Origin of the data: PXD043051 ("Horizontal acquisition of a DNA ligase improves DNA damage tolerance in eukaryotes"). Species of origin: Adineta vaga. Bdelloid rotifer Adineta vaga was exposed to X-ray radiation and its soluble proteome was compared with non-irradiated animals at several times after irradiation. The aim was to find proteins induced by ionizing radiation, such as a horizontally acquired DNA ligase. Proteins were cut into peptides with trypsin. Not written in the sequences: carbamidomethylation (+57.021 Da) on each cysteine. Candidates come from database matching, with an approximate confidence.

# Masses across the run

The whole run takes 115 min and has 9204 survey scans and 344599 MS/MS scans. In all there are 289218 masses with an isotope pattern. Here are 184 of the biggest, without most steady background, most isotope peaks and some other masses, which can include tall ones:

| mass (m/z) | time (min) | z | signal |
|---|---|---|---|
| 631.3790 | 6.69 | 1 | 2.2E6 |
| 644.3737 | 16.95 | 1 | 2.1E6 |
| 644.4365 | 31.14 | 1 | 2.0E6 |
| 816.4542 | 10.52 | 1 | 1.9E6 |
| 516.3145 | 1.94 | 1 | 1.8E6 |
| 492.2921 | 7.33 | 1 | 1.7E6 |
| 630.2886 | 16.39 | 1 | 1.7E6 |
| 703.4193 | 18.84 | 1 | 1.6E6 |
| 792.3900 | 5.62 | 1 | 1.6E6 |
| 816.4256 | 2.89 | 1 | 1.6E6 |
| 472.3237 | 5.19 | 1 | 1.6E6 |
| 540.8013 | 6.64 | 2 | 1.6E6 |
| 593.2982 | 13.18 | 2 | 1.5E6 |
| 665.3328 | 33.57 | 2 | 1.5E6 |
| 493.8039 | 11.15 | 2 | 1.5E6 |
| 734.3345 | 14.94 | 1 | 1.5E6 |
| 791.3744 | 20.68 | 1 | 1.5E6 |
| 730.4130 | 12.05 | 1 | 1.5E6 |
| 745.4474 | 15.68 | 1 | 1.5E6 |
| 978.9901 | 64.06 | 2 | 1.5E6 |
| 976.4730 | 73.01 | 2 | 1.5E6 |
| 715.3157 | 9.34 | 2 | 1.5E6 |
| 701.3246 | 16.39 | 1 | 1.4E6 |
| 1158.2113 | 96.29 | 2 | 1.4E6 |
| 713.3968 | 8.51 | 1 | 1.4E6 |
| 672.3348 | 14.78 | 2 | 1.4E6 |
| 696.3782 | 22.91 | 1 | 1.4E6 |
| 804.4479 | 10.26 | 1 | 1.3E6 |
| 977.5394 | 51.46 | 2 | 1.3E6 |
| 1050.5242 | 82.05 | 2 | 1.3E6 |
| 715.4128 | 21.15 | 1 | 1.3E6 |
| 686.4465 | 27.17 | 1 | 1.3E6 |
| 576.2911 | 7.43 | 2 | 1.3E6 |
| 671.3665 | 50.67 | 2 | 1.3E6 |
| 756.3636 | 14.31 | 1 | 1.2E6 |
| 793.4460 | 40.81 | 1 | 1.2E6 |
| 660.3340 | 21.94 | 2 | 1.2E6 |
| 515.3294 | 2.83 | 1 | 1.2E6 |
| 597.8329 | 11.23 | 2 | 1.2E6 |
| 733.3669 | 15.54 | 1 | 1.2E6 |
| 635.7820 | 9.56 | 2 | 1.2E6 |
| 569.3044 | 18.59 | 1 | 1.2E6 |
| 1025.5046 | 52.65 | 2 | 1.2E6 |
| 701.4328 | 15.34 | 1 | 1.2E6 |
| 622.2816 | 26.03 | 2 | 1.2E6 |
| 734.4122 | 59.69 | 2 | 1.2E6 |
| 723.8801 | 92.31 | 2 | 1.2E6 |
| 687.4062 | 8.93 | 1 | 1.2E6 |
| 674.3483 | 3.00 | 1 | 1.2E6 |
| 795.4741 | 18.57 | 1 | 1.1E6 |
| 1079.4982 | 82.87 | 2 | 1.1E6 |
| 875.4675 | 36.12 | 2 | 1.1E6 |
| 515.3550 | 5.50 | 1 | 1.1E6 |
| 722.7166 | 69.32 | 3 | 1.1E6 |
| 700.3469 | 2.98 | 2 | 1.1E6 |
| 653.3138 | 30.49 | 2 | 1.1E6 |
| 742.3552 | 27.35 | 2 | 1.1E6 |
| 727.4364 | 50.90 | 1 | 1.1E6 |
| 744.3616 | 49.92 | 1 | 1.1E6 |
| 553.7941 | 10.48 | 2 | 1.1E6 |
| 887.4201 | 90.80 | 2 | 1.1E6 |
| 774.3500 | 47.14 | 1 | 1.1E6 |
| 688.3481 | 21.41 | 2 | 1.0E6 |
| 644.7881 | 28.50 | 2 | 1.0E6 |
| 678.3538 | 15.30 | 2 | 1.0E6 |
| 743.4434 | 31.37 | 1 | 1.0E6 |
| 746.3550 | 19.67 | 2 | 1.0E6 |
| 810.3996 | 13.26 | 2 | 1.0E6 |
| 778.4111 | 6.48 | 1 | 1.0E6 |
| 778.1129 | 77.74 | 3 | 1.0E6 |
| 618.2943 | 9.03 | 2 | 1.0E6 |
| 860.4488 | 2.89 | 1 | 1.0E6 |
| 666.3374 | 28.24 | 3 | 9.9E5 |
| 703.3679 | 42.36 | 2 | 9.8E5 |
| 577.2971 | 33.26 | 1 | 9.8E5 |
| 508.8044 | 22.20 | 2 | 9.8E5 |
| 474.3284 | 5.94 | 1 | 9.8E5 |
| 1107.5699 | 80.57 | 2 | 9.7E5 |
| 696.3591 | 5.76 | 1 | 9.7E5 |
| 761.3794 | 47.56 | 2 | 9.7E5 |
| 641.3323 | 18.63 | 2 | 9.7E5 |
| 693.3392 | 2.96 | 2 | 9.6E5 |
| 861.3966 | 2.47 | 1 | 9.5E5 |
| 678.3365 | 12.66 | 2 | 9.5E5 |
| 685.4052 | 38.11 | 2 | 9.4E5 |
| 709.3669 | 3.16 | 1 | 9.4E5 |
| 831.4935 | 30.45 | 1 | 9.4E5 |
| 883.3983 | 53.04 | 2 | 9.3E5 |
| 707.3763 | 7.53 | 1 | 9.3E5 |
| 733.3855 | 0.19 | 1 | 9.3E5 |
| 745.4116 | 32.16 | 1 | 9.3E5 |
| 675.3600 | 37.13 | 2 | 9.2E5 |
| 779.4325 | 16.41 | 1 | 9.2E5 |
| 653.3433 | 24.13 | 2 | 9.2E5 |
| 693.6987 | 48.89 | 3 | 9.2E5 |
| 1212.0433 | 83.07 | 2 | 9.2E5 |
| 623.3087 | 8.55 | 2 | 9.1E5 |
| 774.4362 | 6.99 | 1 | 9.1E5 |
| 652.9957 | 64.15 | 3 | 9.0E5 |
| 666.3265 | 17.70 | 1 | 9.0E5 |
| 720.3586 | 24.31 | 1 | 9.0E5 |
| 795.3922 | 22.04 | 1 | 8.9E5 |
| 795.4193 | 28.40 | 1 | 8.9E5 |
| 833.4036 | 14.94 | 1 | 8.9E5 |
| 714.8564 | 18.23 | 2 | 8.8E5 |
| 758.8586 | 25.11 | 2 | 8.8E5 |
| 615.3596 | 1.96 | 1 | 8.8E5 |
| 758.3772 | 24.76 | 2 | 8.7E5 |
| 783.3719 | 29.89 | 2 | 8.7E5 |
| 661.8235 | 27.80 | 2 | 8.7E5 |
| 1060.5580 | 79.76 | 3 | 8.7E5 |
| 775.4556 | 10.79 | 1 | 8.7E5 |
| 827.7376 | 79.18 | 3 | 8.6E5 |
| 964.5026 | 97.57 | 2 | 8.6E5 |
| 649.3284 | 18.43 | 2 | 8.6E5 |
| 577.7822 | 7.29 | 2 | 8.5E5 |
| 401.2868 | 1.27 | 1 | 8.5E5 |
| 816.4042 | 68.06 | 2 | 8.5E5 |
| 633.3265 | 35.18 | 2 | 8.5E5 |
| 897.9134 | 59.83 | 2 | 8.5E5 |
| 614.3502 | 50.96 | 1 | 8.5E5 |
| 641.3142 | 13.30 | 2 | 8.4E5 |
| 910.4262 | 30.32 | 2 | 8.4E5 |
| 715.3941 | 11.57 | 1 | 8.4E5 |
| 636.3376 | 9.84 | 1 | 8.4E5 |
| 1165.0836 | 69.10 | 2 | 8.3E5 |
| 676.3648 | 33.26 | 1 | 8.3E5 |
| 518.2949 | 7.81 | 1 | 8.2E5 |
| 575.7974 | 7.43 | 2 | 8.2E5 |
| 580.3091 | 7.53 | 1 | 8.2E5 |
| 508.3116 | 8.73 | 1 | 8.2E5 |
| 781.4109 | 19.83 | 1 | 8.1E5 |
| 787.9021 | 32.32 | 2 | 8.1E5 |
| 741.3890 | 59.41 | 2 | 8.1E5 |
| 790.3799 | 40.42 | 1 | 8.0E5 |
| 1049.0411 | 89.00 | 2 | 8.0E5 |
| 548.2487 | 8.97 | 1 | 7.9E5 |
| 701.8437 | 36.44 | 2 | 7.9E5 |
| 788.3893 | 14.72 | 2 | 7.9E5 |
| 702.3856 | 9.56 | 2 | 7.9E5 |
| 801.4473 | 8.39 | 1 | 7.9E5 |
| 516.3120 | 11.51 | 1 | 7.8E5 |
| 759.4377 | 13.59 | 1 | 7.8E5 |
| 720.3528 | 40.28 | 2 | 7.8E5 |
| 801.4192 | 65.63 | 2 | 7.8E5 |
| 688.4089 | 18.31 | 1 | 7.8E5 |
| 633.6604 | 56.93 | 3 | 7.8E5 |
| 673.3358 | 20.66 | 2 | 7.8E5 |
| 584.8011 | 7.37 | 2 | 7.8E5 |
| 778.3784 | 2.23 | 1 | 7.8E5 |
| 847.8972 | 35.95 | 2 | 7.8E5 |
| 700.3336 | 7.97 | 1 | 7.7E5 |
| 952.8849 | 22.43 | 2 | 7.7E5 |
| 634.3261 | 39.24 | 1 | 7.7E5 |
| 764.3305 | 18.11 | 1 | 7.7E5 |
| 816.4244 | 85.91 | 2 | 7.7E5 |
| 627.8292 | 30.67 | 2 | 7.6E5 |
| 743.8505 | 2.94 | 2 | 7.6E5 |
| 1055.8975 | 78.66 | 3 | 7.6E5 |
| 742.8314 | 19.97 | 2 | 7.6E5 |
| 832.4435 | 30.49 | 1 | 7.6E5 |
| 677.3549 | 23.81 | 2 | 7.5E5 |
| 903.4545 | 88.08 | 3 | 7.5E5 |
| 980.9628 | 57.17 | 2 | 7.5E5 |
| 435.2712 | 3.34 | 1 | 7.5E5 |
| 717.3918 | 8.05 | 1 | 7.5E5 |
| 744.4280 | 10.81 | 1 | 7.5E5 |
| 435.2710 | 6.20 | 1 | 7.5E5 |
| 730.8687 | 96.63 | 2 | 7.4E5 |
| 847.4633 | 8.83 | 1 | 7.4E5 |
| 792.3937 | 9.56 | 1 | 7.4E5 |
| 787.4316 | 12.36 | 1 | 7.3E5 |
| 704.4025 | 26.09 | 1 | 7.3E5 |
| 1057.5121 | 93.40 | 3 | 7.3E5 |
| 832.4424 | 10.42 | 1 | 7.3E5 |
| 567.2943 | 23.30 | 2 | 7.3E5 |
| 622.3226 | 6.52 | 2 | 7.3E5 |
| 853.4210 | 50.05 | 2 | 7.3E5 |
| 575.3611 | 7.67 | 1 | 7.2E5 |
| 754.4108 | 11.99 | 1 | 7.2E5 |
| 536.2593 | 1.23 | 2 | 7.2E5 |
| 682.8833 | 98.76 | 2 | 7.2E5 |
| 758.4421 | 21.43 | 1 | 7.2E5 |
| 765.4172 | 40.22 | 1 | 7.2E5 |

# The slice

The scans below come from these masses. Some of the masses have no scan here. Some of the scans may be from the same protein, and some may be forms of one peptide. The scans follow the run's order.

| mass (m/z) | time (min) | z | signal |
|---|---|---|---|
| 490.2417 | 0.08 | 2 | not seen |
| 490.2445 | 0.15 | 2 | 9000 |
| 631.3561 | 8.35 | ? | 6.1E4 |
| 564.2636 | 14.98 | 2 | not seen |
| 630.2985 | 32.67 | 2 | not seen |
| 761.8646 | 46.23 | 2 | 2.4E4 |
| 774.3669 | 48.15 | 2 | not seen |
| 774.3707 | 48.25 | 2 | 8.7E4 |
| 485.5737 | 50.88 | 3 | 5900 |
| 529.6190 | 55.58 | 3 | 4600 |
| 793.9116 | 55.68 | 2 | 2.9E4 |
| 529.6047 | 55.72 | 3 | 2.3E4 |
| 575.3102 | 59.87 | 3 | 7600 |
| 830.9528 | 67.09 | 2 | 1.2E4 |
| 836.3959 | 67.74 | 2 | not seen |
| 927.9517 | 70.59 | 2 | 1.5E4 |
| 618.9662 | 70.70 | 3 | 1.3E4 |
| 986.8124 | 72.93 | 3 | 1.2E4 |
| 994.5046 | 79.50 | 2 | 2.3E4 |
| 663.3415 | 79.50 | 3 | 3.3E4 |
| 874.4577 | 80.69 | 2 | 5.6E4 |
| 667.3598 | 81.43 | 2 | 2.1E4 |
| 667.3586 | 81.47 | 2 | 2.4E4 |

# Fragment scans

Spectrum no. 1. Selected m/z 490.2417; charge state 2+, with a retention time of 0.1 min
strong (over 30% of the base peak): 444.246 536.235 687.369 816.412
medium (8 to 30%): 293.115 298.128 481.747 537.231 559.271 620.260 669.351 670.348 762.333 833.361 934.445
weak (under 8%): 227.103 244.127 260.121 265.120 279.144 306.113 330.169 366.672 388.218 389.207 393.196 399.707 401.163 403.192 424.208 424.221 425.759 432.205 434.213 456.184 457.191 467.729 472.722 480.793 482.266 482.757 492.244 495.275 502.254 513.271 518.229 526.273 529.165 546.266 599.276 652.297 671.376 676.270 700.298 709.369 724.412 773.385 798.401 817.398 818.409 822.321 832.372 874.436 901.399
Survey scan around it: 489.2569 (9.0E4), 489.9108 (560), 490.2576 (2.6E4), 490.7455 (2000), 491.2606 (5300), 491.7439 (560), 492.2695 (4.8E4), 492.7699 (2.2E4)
Candidate peptides:
  YEKDPEAK | 0.99
Ions assigned: 444.246: y4; 559.271: y5; 687.369: y6; 816.412: y7; 293.115: b2; 536.235: b4; 762.333: b6; 833.361: b7; 330.169: y3-NH3; 669.351: y6-H2O; 670.348: y6-NH3; 798.401: y7-H2O; 399.707: y7-H2O^2; 403.192: b3-H2O; 518.229: b4-H2O; 265.120: a2; 227.103: int. PE; 244.127: int. KD

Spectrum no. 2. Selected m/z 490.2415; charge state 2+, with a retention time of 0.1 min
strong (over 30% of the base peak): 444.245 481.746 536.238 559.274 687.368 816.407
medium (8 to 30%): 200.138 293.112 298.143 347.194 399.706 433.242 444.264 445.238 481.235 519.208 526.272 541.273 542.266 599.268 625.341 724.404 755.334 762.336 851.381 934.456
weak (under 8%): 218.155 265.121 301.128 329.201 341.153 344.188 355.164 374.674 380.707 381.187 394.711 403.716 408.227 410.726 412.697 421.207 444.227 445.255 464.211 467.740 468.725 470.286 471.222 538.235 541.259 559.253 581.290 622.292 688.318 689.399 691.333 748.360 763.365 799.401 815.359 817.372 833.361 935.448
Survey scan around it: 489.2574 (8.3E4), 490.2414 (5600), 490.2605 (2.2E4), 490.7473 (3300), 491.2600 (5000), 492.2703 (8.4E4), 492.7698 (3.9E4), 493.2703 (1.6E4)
Same precursor as scan 1 and at about the same time. Recurring here: scan 1's b2, b4, b6, b7, y4, y5, y6 and y7.
Candidate peptides:
  YEKDPEAK | 0.99
Ions assigned: 347.194: y3; 444.245: y4; 559.274: y5; 687.368: y6; 344.188: y6^2; 816.407: y7; 293.112: b2; 421.207: b3; 536.238: b4; 762.336: b6; 833.361: b7; 200.138: y2-H2O; 541.259: y5-H2O; 399.706: y7-H2O^2; 519.208: b4-NH3; 815.359: b7-H2O; 265.121: a2; 481.235: prec-H2O^2; 298.143: int. PEA

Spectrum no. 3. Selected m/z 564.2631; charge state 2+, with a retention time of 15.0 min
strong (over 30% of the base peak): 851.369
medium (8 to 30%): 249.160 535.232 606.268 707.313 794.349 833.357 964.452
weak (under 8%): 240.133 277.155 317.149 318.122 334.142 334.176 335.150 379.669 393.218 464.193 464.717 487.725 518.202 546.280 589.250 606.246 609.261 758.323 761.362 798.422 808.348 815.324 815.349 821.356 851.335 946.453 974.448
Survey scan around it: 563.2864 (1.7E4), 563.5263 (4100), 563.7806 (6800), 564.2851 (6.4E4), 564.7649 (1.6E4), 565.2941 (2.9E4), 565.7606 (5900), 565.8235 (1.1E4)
Candidate peptides:
  YLGSTAAECR | 0.99
Ions assigned: 335.150: y2; 464.193: y3; 535.232: y4; 606.268: y5; 707.313: y6; 794.349: y7; 851.369: y8; 964.452: y9; 277.155: b2; 334.176: b3; 318.122: y2-NH3; 518.202: y4-NH3; 833.357: y8-H2O; 249.160: a2

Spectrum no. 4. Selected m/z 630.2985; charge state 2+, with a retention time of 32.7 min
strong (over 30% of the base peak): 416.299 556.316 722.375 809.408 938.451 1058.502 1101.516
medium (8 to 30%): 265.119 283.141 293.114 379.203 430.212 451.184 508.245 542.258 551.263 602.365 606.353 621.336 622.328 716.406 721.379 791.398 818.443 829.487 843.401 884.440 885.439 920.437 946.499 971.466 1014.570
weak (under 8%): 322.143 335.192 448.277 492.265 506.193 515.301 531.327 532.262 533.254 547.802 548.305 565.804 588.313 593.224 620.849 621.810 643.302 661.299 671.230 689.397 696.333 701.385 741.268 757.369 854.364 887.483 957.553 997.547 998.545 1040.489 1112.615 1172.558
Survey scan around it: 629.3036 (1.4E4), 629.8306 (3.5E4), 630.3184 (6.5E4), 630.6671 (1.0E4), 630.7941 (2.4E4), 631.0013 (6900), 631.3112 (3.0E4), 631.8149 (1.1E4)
Candidate peptides:
  SAYESTIETMK | 0.99
Ions assigned: 379.203: y3; 508.245: y4; 621.336: y5; 722.375: y6; 809.408: y7; 938.451: y8; 1101.516: y9; 551.263: y9^2; 1172.558: y10; 322.143: b3; 451.184: b4; 791.398: y7-H2O; 920.437: y8-H2O; 542.258: y9-H2O^2
Another precursor seems to contribute: FPGQLNADLRK, 2+, precursor 629.85. Ions: 416.299: y3; 430.212: b4; 531.327: y4; 602.365: y5; 716.406: y6; 829.487: y7; 843.401: b8; 957.553: y8; 1014.570: y9

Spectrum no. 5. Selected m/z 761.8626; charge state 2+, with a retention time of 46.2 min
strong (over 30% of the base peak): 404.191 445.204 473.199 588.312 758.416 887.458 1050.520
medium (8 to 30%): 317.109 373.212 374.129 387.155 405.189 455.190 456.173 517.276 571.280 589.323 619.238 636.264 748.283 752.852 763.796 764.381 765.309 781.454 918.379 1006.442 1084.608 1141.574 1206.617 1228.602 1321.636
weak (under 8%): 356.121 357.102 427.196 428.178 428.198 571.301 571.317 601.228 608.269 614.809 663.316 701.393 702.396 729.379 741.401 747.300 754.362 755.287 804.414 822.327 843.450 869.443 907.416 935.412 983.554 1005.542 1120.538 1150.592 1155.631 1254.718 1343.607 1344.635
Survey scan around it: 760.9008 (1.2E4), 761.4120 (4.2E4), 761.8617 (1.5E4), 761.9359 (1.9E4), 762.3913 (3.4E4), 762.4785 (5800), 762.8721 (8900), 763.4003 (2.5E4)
Candidate peptides:
  NSDGVYEGIAIGGDR | 0.99
Ions assigned: 404.191: y4; 517.276: y5; 588.312: y6; 701.393: y7; 758.416: y8; 887.458: y9; 1050.520: y10; 1206.617: y12; 1321.636: y13; 317.109: b3; 374.129: b4; 473.199: b5; 636.264: b6; 765.309: b7; 822.327: b8; 935.412: b9; 1006.442: b10; 571.280: y6-NH3; 741.401: y8-NH3; 869.443: y9-H2O; 356.121: b4-H2O; 357.102: b4-NH3; 455.190: b5-H2O; 456.173: b5-NH3; 619.238: b6-NH3; 747.300: b7-H2O; 748.283: b7-NH3; 918.379: b9-NH3; 445.204: a5; 608.269: a6; 907.416: a9; 752.852: prec-H2O^2

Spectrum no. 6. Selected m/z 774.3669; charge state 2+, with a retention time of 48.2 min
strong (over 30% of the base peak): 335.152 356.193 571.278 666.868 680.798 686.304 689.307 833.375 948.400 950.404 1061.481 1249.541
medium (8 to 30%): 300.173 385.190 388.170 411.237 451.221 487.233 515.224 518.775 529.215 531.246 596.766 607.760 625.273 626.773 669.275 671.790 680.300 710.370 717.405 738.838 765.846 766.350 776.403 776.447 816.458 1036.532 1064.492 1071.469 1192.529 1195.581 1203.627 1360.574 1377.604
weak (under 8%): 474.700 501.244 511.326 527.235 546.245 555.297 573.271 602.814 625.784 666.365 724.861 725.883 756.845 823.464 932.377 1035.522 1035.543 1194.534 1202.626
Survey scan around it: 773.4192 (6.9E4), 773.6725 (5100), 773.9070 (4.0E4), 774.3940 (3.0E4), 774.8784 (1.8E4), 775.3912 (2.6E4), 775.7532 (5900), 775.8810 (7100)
Candidate peptides:
  AVQGMLDFDHVCR | 0.90
Ions assigned: 335.152: y2; 571.278: y4; 686.304: y5; 833.375: y6; 948.400: y7; 474.700: y7^2; 1061.481: y8; 531.246: y8^2; 1192.529: y9; 596.766: y9^2; 1249.541: y10; 625.273: y10^2; 1377.604: y11; 689.307: y11^2; 738.838: y12^2; 356.193: b4; 487.233: b5; 669.275: y5-NH3; 1360.574: y11-NH3; 680.300: y11-H2O^2; 680.798: y11-NH3^2; 765.846: prec-NH3^2; 766.350: prec-NH3^2 iso1

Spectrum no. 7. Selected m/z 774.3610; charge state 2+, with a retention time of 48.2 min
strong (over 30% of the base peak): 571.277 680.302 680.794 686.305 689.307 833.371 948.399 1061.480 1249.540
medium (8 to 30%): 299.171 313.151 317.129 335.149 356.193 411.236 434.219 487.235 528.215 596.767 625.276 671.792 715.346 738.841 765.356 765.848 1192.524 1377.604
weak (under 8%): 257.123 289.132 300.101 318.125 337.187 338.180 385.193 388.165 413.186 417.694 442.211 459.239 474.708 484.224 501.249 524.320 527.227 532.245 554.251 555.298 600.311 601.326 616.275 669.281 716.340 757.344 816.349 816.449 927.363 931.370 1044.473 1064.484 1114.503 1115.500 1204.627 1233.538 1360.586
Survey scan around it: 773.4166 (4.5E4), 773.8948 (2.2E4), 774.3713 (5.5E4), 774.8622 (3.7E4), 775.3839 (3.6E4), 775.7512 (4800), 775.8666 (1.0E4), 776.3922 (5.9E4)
The same precursor as scan 6 and at about the same time. Recurring here: scan 6's y8, y9, y9^2, y10, y10^2, y11, y11^2 and y12^2.
Candidate peptides:
  AVQGMLDFDHVCR | 0.99
Ions assigned: 335.149: y2; 434.219: y3; 571.277: y4; 686.305: y5; 833.371: y6; 948.399: y7; 474.708: y7^2; 1061.480: y8; 1192.524: y9; 596.767: y9^2; 1249.540: y10; 625.276: y10^2; 1377.604: y11; 689.307: y11^2; 738.841: y12^2; 299.171: b3; 356.193: b4; 487.235: b5; 600.311: b6; 715.346: b7; 1114.503: b10; 318.125: y2-NH3; 554.251: y4-NH3; 669.281: y5-NH3; 816.349: y6-NH3; 931.370: y7-NH3; 616.275: y10-H2O^2; 1360.586: y11-NH3; 680.302: y11-H2O^2; 680.794: y11-NH3^2; 338.180: b4-H2O; 459.239: a5; 765.356: prec-H2O^2; 765.848: prec-NH3^2; 317.129: int. QGM; 1115.500: b10 iso1

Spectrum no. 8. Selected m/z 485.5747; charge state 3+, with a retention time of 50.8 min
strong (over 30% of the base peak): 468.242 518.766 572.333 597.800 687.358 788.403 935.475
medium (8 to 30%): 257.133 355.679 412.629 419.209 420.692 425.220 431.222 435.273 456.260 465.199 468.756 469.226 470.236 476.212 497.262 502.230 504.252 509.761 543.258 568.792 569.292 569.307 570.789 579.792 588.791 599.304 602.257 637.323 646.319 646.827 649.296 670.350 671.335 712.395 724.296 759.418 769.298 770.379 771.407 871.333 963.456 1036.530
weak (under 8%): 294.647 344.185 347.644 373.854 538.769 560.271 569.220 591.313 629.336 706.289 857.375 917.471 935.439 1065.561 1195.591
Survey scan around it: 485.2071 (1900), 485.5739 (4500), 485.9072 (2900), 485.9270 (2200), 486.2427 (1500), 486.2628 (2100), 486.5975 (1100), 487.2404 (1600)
Candidate peptides:
  YPGTTFTDHIFR | 0.99
Ions assigned: 435.273: y3; 572.333: y4; 687.358: y5; 344.185: y5^2; 788.403: y6; 935.475: y7; 468.242: y7^2; 1036.530: y8; 518.766: y8^2; 569.292: y9^2; 597.800: y10^2; 646.319: y11^2; 431.222: y11^3; 917.471: y7-H2O; 509.761: y8-H2O^2; 588.791: y10-H2O^2; 637.323: y11-H2O^2; 502.230: b5-H2O; 649.296: b6-H2O; 465.199: int. TFTD

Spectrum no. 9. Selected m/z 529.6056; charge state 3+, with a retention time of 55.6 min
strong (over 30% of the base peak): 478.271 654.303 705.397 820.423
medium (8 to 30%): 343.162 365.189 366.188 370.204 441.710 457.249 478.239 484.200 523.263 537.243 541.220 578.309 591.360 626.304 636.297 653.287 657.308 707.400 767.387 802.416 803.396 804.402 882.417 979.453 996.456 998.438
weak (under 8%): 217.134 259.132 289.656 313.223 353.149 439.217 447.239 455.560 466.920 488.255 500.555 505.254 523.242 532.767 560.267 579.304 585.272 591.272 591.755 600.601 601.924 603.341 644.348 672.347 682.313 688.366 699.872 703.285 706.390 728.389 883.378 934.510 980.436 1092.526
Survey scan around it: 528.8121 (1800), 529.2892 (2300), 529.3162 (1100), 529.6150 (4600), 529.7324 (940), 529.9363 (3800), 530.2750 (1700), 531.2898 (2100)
Candidate peptides:
  IGHTGGMLDNILMSK | 0.99
Ions assigned: 365.189: y3; 478.271: y4; 591.360: y5; 705.397: y6; 820.423: y7; 523.263: b6; 654.303: b7; 767.387: b8; 882.417: b9; 441.710: b9^2; 996.456: b10; 688.366: y6-NH3; 802.416: y7-H2O; 803.396: y7-NH3; 505.254: b6-H2O; 636.297: b7-H2O; 1092.526: b11-NH3; 343.162: int. LDN

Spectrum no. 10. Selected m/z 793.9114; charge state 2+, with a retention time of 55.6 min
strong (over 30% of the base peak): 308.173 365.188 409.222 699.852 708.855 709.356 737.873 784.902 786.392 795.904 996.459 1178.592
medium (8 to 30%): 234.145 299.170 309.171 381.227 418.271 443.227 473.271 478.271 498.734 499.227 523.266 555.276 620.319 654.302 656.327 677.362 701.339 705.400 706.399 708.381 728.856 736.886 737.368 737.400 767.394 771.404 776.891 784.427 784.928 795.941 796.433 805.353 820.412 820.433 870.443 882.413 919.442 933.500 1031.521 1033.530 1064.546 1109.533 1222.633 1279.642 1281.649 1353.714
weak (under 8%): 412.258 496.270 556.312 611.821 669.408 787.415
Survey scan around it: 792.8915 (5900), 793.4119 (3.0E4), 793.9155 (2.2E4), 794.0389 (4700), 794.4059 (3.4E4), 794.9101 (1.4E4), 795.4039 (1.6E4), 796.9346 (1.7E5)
Same neutral mass as scan 9, at another charge and at about the same time. The peaks in common include that scan's b7, b8, b9, b10, y3, y4, y6 and y7.
Candidate peptides:
  IGHTGGMLDNILMSK | 0.99
Ions assigned: 234.145: y2; 365.188: y3; 478.271: y4; 705.400: y6; 820.433: y7; 933.500: y8; 1064.546: y9; 1178.592: y11; 1279.642: y12; 708.855: y13^2; 737.368: y14^2; 308.173: b3; 409.222: b4; 523.266: b6; 654.302: b7; 767.394: b8; 882.413: b9; 996.459: b10; 498.734: b10^2; 1109.533: b11; 555.276: b11^2; 1222.633: b12; 611.821: b12^2; 699.852: y13-H2O^2; 728.856: y14-NH3^2; 381.227: a4; 784.902: prec-H2O^2; 709.356: y13^2 iso1

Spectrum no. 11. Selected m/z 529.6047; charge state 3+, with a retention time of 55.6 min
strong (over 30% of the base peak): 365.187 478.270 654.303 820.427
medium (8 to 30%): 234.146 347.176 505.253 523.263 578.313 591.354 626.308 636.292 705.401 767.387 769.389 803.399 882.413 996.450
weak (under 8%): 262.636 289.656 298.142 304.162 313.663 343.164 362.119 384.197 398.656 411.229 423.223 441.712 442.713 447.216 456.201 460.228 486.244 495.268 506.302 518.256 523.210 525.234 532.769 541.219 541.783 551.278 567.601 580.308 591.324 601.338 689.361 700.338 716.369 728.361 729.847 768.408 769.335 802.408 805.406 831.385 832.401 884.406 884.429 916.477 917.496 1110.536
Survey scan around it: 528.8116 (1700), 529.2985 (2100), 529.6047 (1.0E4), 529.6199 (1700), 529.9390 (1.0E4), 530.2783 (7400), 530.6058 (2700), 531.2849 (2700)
The same precursor as scan 9 and at about the same time. Recurring here: scan 9's b9, b9^2, b10, y3, y4, y5, y6 and y7.
Candidate peptides:
  IGHTGGMLDNILMSK | 0.99
Ions assigned: 234.146: y2; 365.187: y3; 478.270: y4; 591.354: y5; 705.401: y6; 820.427: y7; 523.263: b6; 654.303: b7; 767.387: b8; 384.197: b8^2; 882.413: b9; 441.712: b9^2; 996.450: b10; 347.176: y3-H2O; 802.408: y7-H2O; 803.399: y7-NH3; 916.477: y8-NH3; 700.338: y13-NH3^2; 728.361: y14-H2O^2; 505.253: b6-H2O; 636.292: b7-H2O; 495.268: a6; 626.308: a7; 343.164: int. LDN

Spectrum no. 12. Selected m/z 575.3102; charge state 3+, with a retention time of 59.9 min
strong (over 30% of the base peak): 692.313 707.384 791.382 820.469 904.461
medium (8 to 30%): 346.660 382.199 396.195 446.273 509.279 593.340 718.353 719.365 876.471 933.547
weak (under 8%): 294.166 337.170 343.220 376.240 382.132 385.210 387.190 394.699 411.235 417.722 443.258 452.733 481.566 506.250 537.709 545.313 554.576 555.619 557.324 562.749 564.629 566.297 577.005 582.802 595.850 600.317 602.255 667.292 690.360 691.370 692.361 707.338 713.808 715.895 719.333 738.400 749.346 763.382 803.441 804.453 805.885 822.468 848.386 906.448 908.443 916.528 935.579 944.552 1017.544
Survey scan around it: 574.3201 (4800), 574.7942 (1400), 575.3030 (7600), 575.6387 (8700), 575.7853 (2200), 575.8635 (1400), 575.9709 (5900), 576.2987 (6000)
Candidate peptides:
  RHPDADVLINFASLR | 0.99
Ions assigned: 446.273: y4; 593.340: y5; 707.384: y6; 820.469: y7; 933.547: y8; 715.895: y13^2; 294.166: b2; 506.250: b4; 692.313: b6; 346.660: b6^2; 791.382: b7; 396.195: b7^2; 904.461: b8; 452.733: b8^2; 1017.544: b9; 509.279: b9^2; 566.297: b10^2; 690.360: y6-NH3; 803.441: y7-NH3; 916.528: y8-NH3; 387.190: b7-H2O^2; 763.382: a7; 876.471: a8

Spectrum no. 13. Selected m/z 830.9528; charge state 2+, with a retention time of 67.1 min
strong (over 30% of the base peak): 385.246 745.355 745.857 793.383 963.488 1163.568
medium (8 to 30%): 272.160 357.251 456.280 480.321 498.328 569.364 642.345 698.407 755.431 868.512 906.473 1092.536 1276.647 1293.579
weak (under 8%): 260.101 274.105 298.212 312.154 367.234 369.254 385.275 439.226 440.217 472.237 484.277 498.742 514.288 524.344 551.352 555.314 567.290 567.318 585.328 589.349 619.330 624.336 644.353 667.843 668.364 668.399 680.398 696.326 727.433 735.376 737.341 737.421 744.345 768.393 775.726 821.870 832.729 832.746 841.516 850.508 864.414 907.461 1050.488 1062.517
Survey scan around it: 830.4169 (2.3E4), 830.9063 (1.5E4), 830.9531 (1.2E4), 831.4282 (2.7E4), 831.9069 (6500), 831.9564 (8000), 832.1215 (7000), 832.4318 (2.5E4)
Candidate peptides:
  SIAIIAEGIPEQYTR | 0.99
Ions assigned: 439.226: y3; 567.290: y4; 696.326: y5; 793.383: y6; 906.473: y7; 963.488: y8; 1092.536: y9; 1163.568: y10; 1276.647: y11; 272.160: b3; 385.246: b4; 498.328: b5; 569.364: b6; 698.407: b7; 755.431: b8; 868.512: b9; 367.234: b4-H2O; 480.321: b5-H2O; 551.352: b6-H2O; 680.398: b7-H2O; 737.421: b8-H2O; 850.508: b9-H2O; 357.251: a4; 727.433: a8; 298.212: int. IAI

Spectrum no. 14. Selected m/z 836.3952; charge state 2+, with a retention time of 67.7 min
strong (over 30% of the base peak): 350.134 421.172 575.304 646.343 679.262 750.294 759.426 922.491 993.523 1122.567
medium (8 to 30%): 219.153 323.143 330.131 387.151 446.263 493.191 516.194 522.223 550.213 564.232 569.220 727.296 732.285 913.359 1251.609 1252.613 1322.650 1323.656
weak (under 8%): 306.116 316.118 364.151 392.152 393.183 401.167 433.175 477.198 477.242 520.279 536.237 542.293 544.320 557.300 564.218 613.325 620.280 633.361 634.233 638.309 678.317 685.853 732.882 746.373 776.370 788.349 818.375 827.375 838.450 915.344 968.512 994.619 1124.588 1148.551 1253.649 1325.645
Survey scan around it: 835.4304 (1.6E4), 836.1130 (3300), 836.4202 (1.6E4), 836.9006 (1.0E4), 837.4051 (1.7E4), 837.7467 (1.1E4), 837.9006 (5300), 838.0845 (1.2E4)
Candidate peptides:
  DAYAEEAYIAELDAK | 0.99
Ions assigned: 446.263: y4; 575.304: y5; 646.343: y6; 759.426: y7; 922.491: y8; 993.523: y9; 1122.567: y10; 1251.609: y11; 1322.650: y12; 350.134: b3; 421.172: b4; 550.213: b5; 679.262: b6; 750.294: b7; 913.359: b8; 557.300: y5-H2O; 732.285: b7-H2O; 522.223: a5; 827.375: prec-H2O^2; 330.131: int. AEE; 364.151: int. YAE; 401.167: int. AEEA; 493.191: int. YAEE; 1252.613: y11 iso1; 1323.656: y12 iso1

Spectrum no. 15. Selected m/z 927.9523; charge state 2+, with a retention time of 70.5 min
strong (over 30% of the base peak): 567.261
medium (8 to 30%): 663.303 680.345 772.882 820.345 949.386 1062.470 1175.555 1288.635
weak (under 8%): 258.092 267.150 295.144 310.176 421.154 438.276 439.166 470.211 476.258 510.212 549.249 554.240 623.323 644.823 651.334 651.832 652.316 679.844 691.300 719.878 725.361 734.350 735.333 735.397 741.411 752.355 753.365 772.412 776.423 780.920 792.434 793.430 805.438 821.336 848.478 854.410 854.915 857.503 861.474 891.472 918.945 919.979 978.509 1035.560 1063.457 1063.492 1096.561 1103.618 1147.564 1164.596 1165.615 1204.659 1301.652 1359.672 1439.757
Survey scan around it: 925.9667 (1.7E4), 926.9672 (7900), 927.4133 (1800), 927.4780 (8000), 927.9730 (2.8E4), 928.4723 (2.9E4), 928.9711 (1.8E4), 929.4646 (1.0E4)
Candidate peptides:
  FYWGHEEILLPCYK | 0.50
  FYWGHEEILIPCYK | 0.50
I/L variants: identical fragment masses.
Ions assigned (best match): 310.176: y2; 470.211: y3; 567.261: y4; 680.345: y5; 793.430: y6; 1035.560: y8; 1164.596: y9; 1301.652: y10; 651.334: y10^2; 679.844: y11^2; 772.882: y12^2; 854.410: y13^2; 554.240: b4; 691.300: b5; 820.345: b6; 949.386: b7; 1062.470: b8; 1175.555: b9; 1288.635: b10; 644.823: b10^2; 549.249: y4-H2O; 1147.564: y9-NH3; 663.303: a5; 918.945: prec-H2O^2; 258.092: int. PC; 421.154: int. PCY; 510.212: int. WGHE; 854.915: y13^2 iso1

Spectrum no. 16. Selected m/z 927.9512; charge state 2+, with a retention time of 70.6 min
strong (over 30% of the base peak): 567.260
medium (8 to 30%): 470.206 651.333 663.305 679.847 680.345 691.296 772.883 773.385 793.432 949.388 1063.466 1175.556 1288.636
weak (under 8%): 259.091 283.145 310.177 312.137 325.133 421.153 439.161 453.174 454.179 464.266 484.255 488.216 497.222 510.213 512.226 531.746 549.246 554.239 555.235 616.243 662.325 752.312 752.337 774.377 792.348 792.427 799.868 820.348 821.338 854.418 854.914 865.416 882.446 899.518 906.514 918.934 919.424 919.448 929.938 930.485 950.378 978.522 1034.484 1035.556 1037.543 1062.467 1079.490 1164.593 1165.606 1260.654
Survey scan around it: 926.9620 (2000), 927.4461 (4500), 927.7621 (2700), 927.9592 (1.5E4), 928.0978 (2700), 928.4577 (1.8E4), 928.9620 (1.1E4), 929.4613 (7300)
Candidate peptides:
  FYWGHEEILLPCYK | 0.50
  FYWGHEEILIPCYK | 0.50
I/L variants: identical fragment masses.
Ions assigned (best match): 310.177: y2; 470.206: y3; 567.260: y4; 680.345: y5; 793.432: y6; 906.514: y7; 1035.556: y8; 1164.593: y9; 651.333: y10^2; 679.847: y11^2; 772.883: y12^2; 854.418: y13^2; 497.222: b3; 554.239: b4; 691.296: b5; 820.348: b6; 949.388: b7; 1062.467: b8; 531.746: b8^2; 1175.556: b9; 1288.636: b10; 453.174: y3-NH3; 283.145: a2; 663.305: a5; 792.348: a6; 918.934: prec-H2O^2; 919.424: prec-NH3^2; 259.091: int. EE; 421.153: int. PCY; 510.213: int. WGHE; 854.914: y13^2 iso1

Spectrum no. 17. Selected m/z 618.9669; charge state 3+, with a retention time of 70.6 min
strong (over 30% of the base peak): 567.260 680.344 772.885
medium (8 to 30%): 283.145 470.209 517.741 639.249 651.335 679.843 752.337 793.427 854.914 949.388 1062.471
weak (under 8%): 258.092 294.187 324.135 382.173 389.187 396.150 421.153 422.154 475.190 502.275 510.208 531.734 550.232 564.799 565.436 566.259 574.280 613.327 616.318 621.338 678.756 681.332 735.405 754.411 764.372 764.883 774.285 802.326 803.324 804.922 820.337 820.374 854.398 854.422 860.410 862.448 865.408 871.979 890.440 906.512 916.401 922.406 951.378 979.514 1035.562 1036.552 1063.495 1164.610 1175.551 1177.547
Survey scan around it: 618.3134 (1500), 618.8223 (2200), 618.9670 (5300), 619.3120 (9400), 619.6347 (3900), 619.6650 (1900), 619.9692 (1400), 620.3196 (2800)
Candidate peptides:
  FYWGHEEILLPCYK | 0.50
  FYWGHEEILIPCYK | 0.50
I/L variants: identical fragment masses.
Ions assigned (best match): 470.209: y3; 567.260: y4; 680.344: y5; 793.427: y6; 906.512: y7; 1035.562: y8; 1164.610: y9; 651.335: y10^2; 679.843: y11^2; 772.885: y12^2; 854.422: y13^2; 820.337: b6; 949.388: b7; 475.190: b7^2; 1062.471: b8; 531.734: b8^2; 1175.551: b9; 550.232: y4-NH3; 574.280: y9-NH3^2; 802.326: b6-H2O; 764.372: b12-H2O^2; 283.145: a2; 258.092: int. PC; 396.150: int. HEE; 421.153: int. PCY; 510.208: int. WGHE

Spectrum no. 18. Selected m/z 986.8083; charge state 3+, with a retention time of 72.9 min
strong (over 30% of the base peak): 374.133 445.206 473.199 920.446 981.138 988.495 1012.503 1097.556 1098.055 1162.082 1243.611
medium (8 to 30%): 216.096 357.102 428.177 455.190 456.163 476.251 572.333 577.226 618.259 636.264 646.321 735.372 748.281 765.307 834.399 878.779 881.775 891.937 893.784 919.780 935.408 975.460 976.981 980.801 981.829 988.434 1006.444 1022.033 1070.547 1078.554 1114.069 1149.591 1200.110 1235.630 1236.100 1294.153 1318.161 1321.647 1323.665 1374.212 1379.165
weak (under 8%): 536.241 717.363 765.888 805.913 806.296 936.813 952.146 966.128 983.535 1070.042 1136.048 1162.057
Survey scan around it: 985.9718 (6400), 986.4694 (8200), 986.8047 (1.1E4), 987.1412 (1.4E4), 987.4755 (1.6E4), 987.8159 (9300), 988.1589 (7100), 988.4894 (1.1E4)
Relative to scan 5, this peptide measures about 1435.69 Da heavier. Shared peaks include that scan's b4, b5, b6, b7, b9 and b10.
Candidate peptides:
  NSDGVYEGIAIGGDRYPGTTFTDHIFR | 0.99
Ions assigned: 572.333: y4; 646.321: y11^2; 805.913: y13^2; 891.937: y15^2; 920.446: y16^2; 976.981: y17^2; 1012.503: y18^2; 1097.556: y20^2; 1162.082: y21^2; 1243.611: y22^2; 1321.647: y24^2; 1379.165: y25^2; 919.780: y25^3; 374.133: b4; 473.199: b5; 636.264: b6; 765.307: b7; 935.408: b9; 1006.444: b10; 834.399: b16^2; 357.102: b4-NH3; 455.190: b5-H2O; 456.163: b5-NH3; 618.259: b6-H2O; 748.281: b7-NH3; 988.434: b10-H2O; 445.206: a5; 980.801: prec-H2O^3; 981.138: prec-NH3^3; 1098.055: y20^2 iso1

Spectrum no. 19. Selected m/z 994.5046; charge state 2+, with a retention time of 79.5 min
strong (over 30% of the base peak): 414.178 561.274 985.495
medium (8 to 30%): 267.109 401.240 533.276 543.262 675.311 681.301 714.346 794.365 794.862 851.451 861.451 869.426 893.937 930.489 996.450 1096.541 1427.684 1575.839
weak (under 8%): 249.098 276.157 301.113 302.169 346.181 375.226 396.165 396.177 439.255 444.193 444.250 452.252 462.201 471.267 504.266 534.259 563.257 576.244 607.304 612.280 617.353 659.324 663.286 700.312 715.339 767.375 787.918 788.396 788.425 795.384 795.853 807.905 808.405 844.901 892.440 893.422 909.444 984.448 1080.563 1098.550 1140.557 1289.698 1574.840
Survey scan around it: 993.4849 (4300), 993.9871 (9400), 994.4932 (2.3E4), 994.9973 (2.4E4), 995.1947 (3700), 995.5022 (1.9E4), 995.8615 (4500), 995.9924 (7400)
Candidate peptides:
  EHFP[Oxidation]ATPLLDYALEVEK | 0.70
  something unlisted | 0.30
Ions assigned: 276.157: y2; 375.226: y3; 504.266: y4; 617.353: y5; 851.451: y7; 1289.698: y11; 1574.840: y14; 787.918: y14^2; 861.451: y15^2; 267.109: b2; 414.178: b3; 909.444: b8; 249.098: b2-H2O; 396.165: b3-H2O; 681.301: b6-H2O; 985.495: prec-H2O^2; 439.255: int. PLLD; 788.425: y14^2 iso1; 1575.839: y14 iso1

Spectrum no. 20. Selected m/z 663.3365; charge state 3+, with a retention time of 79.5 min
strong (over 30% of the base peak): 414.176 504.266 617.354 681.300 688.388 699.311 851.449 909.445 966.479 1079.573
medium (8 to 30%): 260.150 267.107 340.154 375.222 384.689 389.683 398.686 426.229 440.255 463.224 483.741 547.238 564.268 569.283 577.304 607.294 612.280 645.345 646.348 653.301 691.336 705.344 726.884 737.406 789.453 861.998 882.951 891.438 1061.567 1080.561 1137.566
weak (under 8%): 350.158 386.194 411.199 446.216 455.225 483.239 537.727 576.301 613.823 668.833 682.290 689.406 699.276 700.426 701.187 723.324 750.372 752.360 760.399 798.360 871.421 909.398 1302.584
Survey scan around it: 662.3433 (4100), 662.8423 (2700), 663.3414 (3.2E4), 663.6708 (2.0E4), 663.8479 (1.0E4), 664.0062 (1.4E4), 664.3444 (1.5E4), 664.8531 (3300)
Candidate peptides:
  EHFP[Oxidation]ATPLLDYALEVEK | 0.70
  something unlisted | 0.30
Ions assigned: 375.222: y3; 504.266: y4; 617.354: y5; 688.388: y6; 851.449: y7; 426.229: y7^2; 966.479: y8; 483.741: y8^2; 1079.573: y9; 645.345: y11^2; 267.107: b2; 414.176: b3; 699.311: b6; 350.158: b6^2; 398.686: b7^2; 909.445: b8; 455.225: b8^2; 1137.566: b10; 569.283: b10^2; 681.300: b6-H2O; 389.683: b7-H2O^2; 891.438: b8-H2O; 446.216: b8-H2O^2

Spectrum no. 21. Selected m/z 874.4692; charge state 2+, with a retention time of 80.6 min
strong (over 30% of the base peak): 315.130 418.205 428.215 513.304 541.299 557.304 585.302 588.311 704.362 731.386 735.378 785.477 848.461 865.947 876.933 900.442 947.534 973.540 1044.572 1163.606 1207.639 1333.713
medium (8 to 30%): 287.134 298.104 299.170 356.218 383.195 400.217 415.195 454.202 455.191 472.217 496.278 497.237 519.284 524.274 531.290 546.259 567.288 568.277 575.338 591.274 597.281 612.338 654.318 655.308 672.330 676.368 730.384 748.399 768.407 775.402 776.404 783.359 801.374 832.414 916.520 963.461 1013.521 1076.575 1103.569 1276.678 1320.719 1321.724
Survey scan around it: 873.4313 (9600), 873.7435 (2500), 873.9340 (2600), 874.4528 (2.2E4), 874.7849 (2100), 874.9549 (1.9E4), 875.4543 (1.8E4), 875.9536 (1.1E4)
Candidate peptides:
  GQELLYAGMPITDVIK | 0.99
Ions assigned: 575.338: y5; 785.477: y7; 916.520: y8; 973.540: y9; 1044.572: y10; 1207.639: y11; 1320.719: y12; 315.130: b3; 428.215: b4; 541.299: b5; 704.362: b6; 775.402: b7; 832.414: b8; 963.461: b9; 298.104: b3-NH3; 524.274: b5-NH3; 287.134: a3; 400.217: a4; 513.304: a5; 676.368: a6; 865.947: prec-NH3^2; 356.218: int. ELL; 519.284: int. ELLY; 1321.724: y12 iso1

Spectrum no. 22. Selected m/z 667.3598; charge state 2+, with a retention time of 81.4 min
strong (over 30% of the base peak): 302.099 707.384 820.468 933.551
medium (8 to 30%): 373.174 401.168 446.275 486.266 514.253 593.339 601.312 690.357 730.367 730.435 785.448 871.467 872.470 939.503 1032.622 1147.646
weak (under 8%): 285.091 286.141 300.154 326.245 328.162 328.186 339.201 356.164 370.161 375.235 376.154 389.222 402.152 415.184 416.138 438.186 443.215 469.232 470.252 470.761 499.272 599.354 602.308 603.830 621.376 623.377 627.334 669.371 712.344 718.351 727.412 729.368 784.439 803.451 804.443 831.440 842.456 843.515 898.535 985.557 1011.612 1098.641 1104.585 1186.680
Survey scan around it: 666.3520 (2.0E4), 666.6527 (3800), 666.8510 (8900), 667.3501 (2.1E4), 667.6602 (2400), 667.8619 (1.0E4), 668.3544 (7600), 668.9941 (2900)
Relative to scan 12, this peptide measures about 390.20 Da lighter. The peaks in common include scan 12's y4, y5, y6, y7 and y8. Moved by the same mass: that scan's b7 to 401.168 (b4 here), b8 to 514.253 (b5 here), b9 to 627.334 (b6 here).
Candidate peptides:
  DADVLINFASLR | 0.99
Ions assigned: 375.235: y3; 446.275: y4; 593.339: y5; 707.384: y6; 820.468: y7; 933.551: y8; 1032.622: y9; 1147.646: y10; 302.099: b3; 401.168: b4; 514.253: b5; 627.334: b6; 690.357: y6-NH3; 373.174: a4; 286.141: int. ADV; 326.245: int. VLI; 328.186: int. DVL

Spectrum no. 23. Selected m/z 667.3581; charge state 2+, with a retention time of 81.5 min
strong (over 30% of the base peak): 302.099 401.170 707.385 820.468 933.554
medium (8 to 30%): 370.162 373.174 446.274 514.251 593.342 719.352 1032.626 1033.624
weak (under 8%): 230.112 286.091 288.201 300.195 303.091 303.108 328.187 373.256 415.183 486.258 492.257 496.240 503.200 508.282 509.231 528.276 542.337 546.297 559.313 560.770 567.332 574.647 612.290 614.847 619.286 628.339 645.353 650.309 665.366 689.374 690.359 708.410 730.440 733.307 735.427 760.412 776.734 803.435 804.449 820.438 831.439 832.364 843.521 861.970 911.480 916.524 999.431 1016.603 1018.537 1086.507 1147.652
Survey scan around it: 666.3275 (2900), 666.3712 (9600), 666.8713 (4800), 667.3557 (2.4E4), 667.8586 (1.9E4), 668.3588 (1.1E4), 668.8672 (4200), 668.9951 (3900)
Same precursor as scan 22 and at about the same time. Shared peaks include scan 22's b5, y4, y5, y6, y7, y8, y9 and y10.
Candidate peptides:
  DADVLINFASLR | 0.99
Ions assigned: 288.201: y2; 446.274: y4; 593.342: y5; 707.385: y6; 820.468: y7; 933.554: y8; 1032.626: y9; 1147.652: y10; 302.099: b3; 401.170: b4; 514.251: b5; 689.374: y6-H2O; 690.359: y6-NH3; 803.435: y7-NH3; 916.524: y8-NH3; 496.240: b5-H2O; 373.174: a4; 486.258: a5; 328.187: int. DVL; 1033.624: y9 iso1

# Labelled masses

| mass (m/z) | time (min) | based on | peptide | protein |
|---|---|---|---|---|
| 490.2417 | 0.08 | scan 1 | YEKDPEAK | ATP-citrate synthase (A0A814MB31) |
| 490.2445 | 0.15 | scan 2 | YEKDPEAK | ATP-citrate synthase (A0A814MB31) |
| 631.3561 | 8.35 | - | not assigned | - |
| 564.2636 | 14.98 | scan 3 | YLGSTAAECR | ATP-citrate synthase (A0A814MB31) |
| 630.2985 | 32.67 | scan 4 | SAYESTIETMK | ATP-citrate synthase (A0A814MB31) |
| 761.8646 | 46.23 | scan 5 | NSDGVYEGIAIGGDR | ATP-citrate synthase (A0A814MB31) |
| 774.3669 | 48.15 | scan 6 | AVQGMLDFDHVCR | ATP-citrate synthase (A0A814MB31) |
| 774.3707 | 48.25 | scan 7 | AVQGMLDFDHVCR | ATP-citrate synthase (A0A814MB31) |
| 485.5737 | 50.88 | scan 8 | YPGTTFTDHIFR | ATP-citrate synthase (A0A814MB31) |
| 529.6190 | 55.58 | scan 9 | IGHTGGMLDNILMSK | ATP-citrate synthase (A0A814MB31) |
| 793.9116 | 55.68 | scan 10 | IGHTGGMLDNILMSK | ATP-citrate synthase (A0A814MB31) |
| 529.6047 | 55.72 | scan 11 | IGHTGGMLDNILMSK | ATP-citrate synthase (A0A814MB31) |
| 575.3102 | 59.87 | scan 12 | RHPDADVLINFASLR | ATP-citrate synthase (A0A814MB31) |
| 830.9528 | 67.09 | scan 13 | SIAIIAEGIPEQYTR | ATP-citrate synthase (A0A814MB31) |
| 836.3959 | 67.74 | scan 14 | DAYAEEAYIAELDAK | ATP-citrate synthase (A0A814MB31) |
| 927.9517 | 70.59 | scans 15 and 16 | FYWGHEEILLPCYK (I or L uncertain) | ATP-citrate synthase (A0A814MB31) |
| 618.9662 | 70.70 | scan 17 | FYWGHEEILLPCYK (I or L uncertain) | ATP-citrate synthase (A0A814MB31) |
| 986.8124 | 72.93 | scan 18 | NSDGVYEGIAIGGDRYPGTTFTDHIFR | ATP-citrate synthase (A0A814MB31) |
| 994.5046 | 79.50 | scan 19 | EHFP[Oxidation]ATPLLDYALEVEK (uncertain) | a variant or close relative of ATP-citrate synthase (A0A814MB31), if the peptide is right |
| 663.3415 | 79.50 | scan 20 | EHFP[Oxidation]ATPLLDYALEVEK (uncertain) | a variant or close relative of ATP-citrate synthase (A0A814MB31), if the peptide is right |
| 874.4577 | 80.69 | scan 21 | GQELLYAGMPITDVIK | a variant or close relative of ATP-citrate synthase (A0A814MB31) |
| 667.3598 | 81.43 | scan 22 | DADVLINFASLR | ATP-citrate synthase (A0A814MB31) |
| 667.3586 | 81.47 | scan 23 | DADVLINFASLR | ATP-citrate synthase (A0A814MB31) |

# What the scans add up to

- Scans 1, 2, 3, 4, 5, 6, 7, 8, 9, 10, 11, 12, 13, 14, 15, 16, 17, 18, 21, 22 and 23: 14 peptides of ATP-citrate synthase (EDS130_LOCUS16050, A0A814MB31, Adineta ricciae) or of its close relatives. Scans 19 and 20 may belong here too.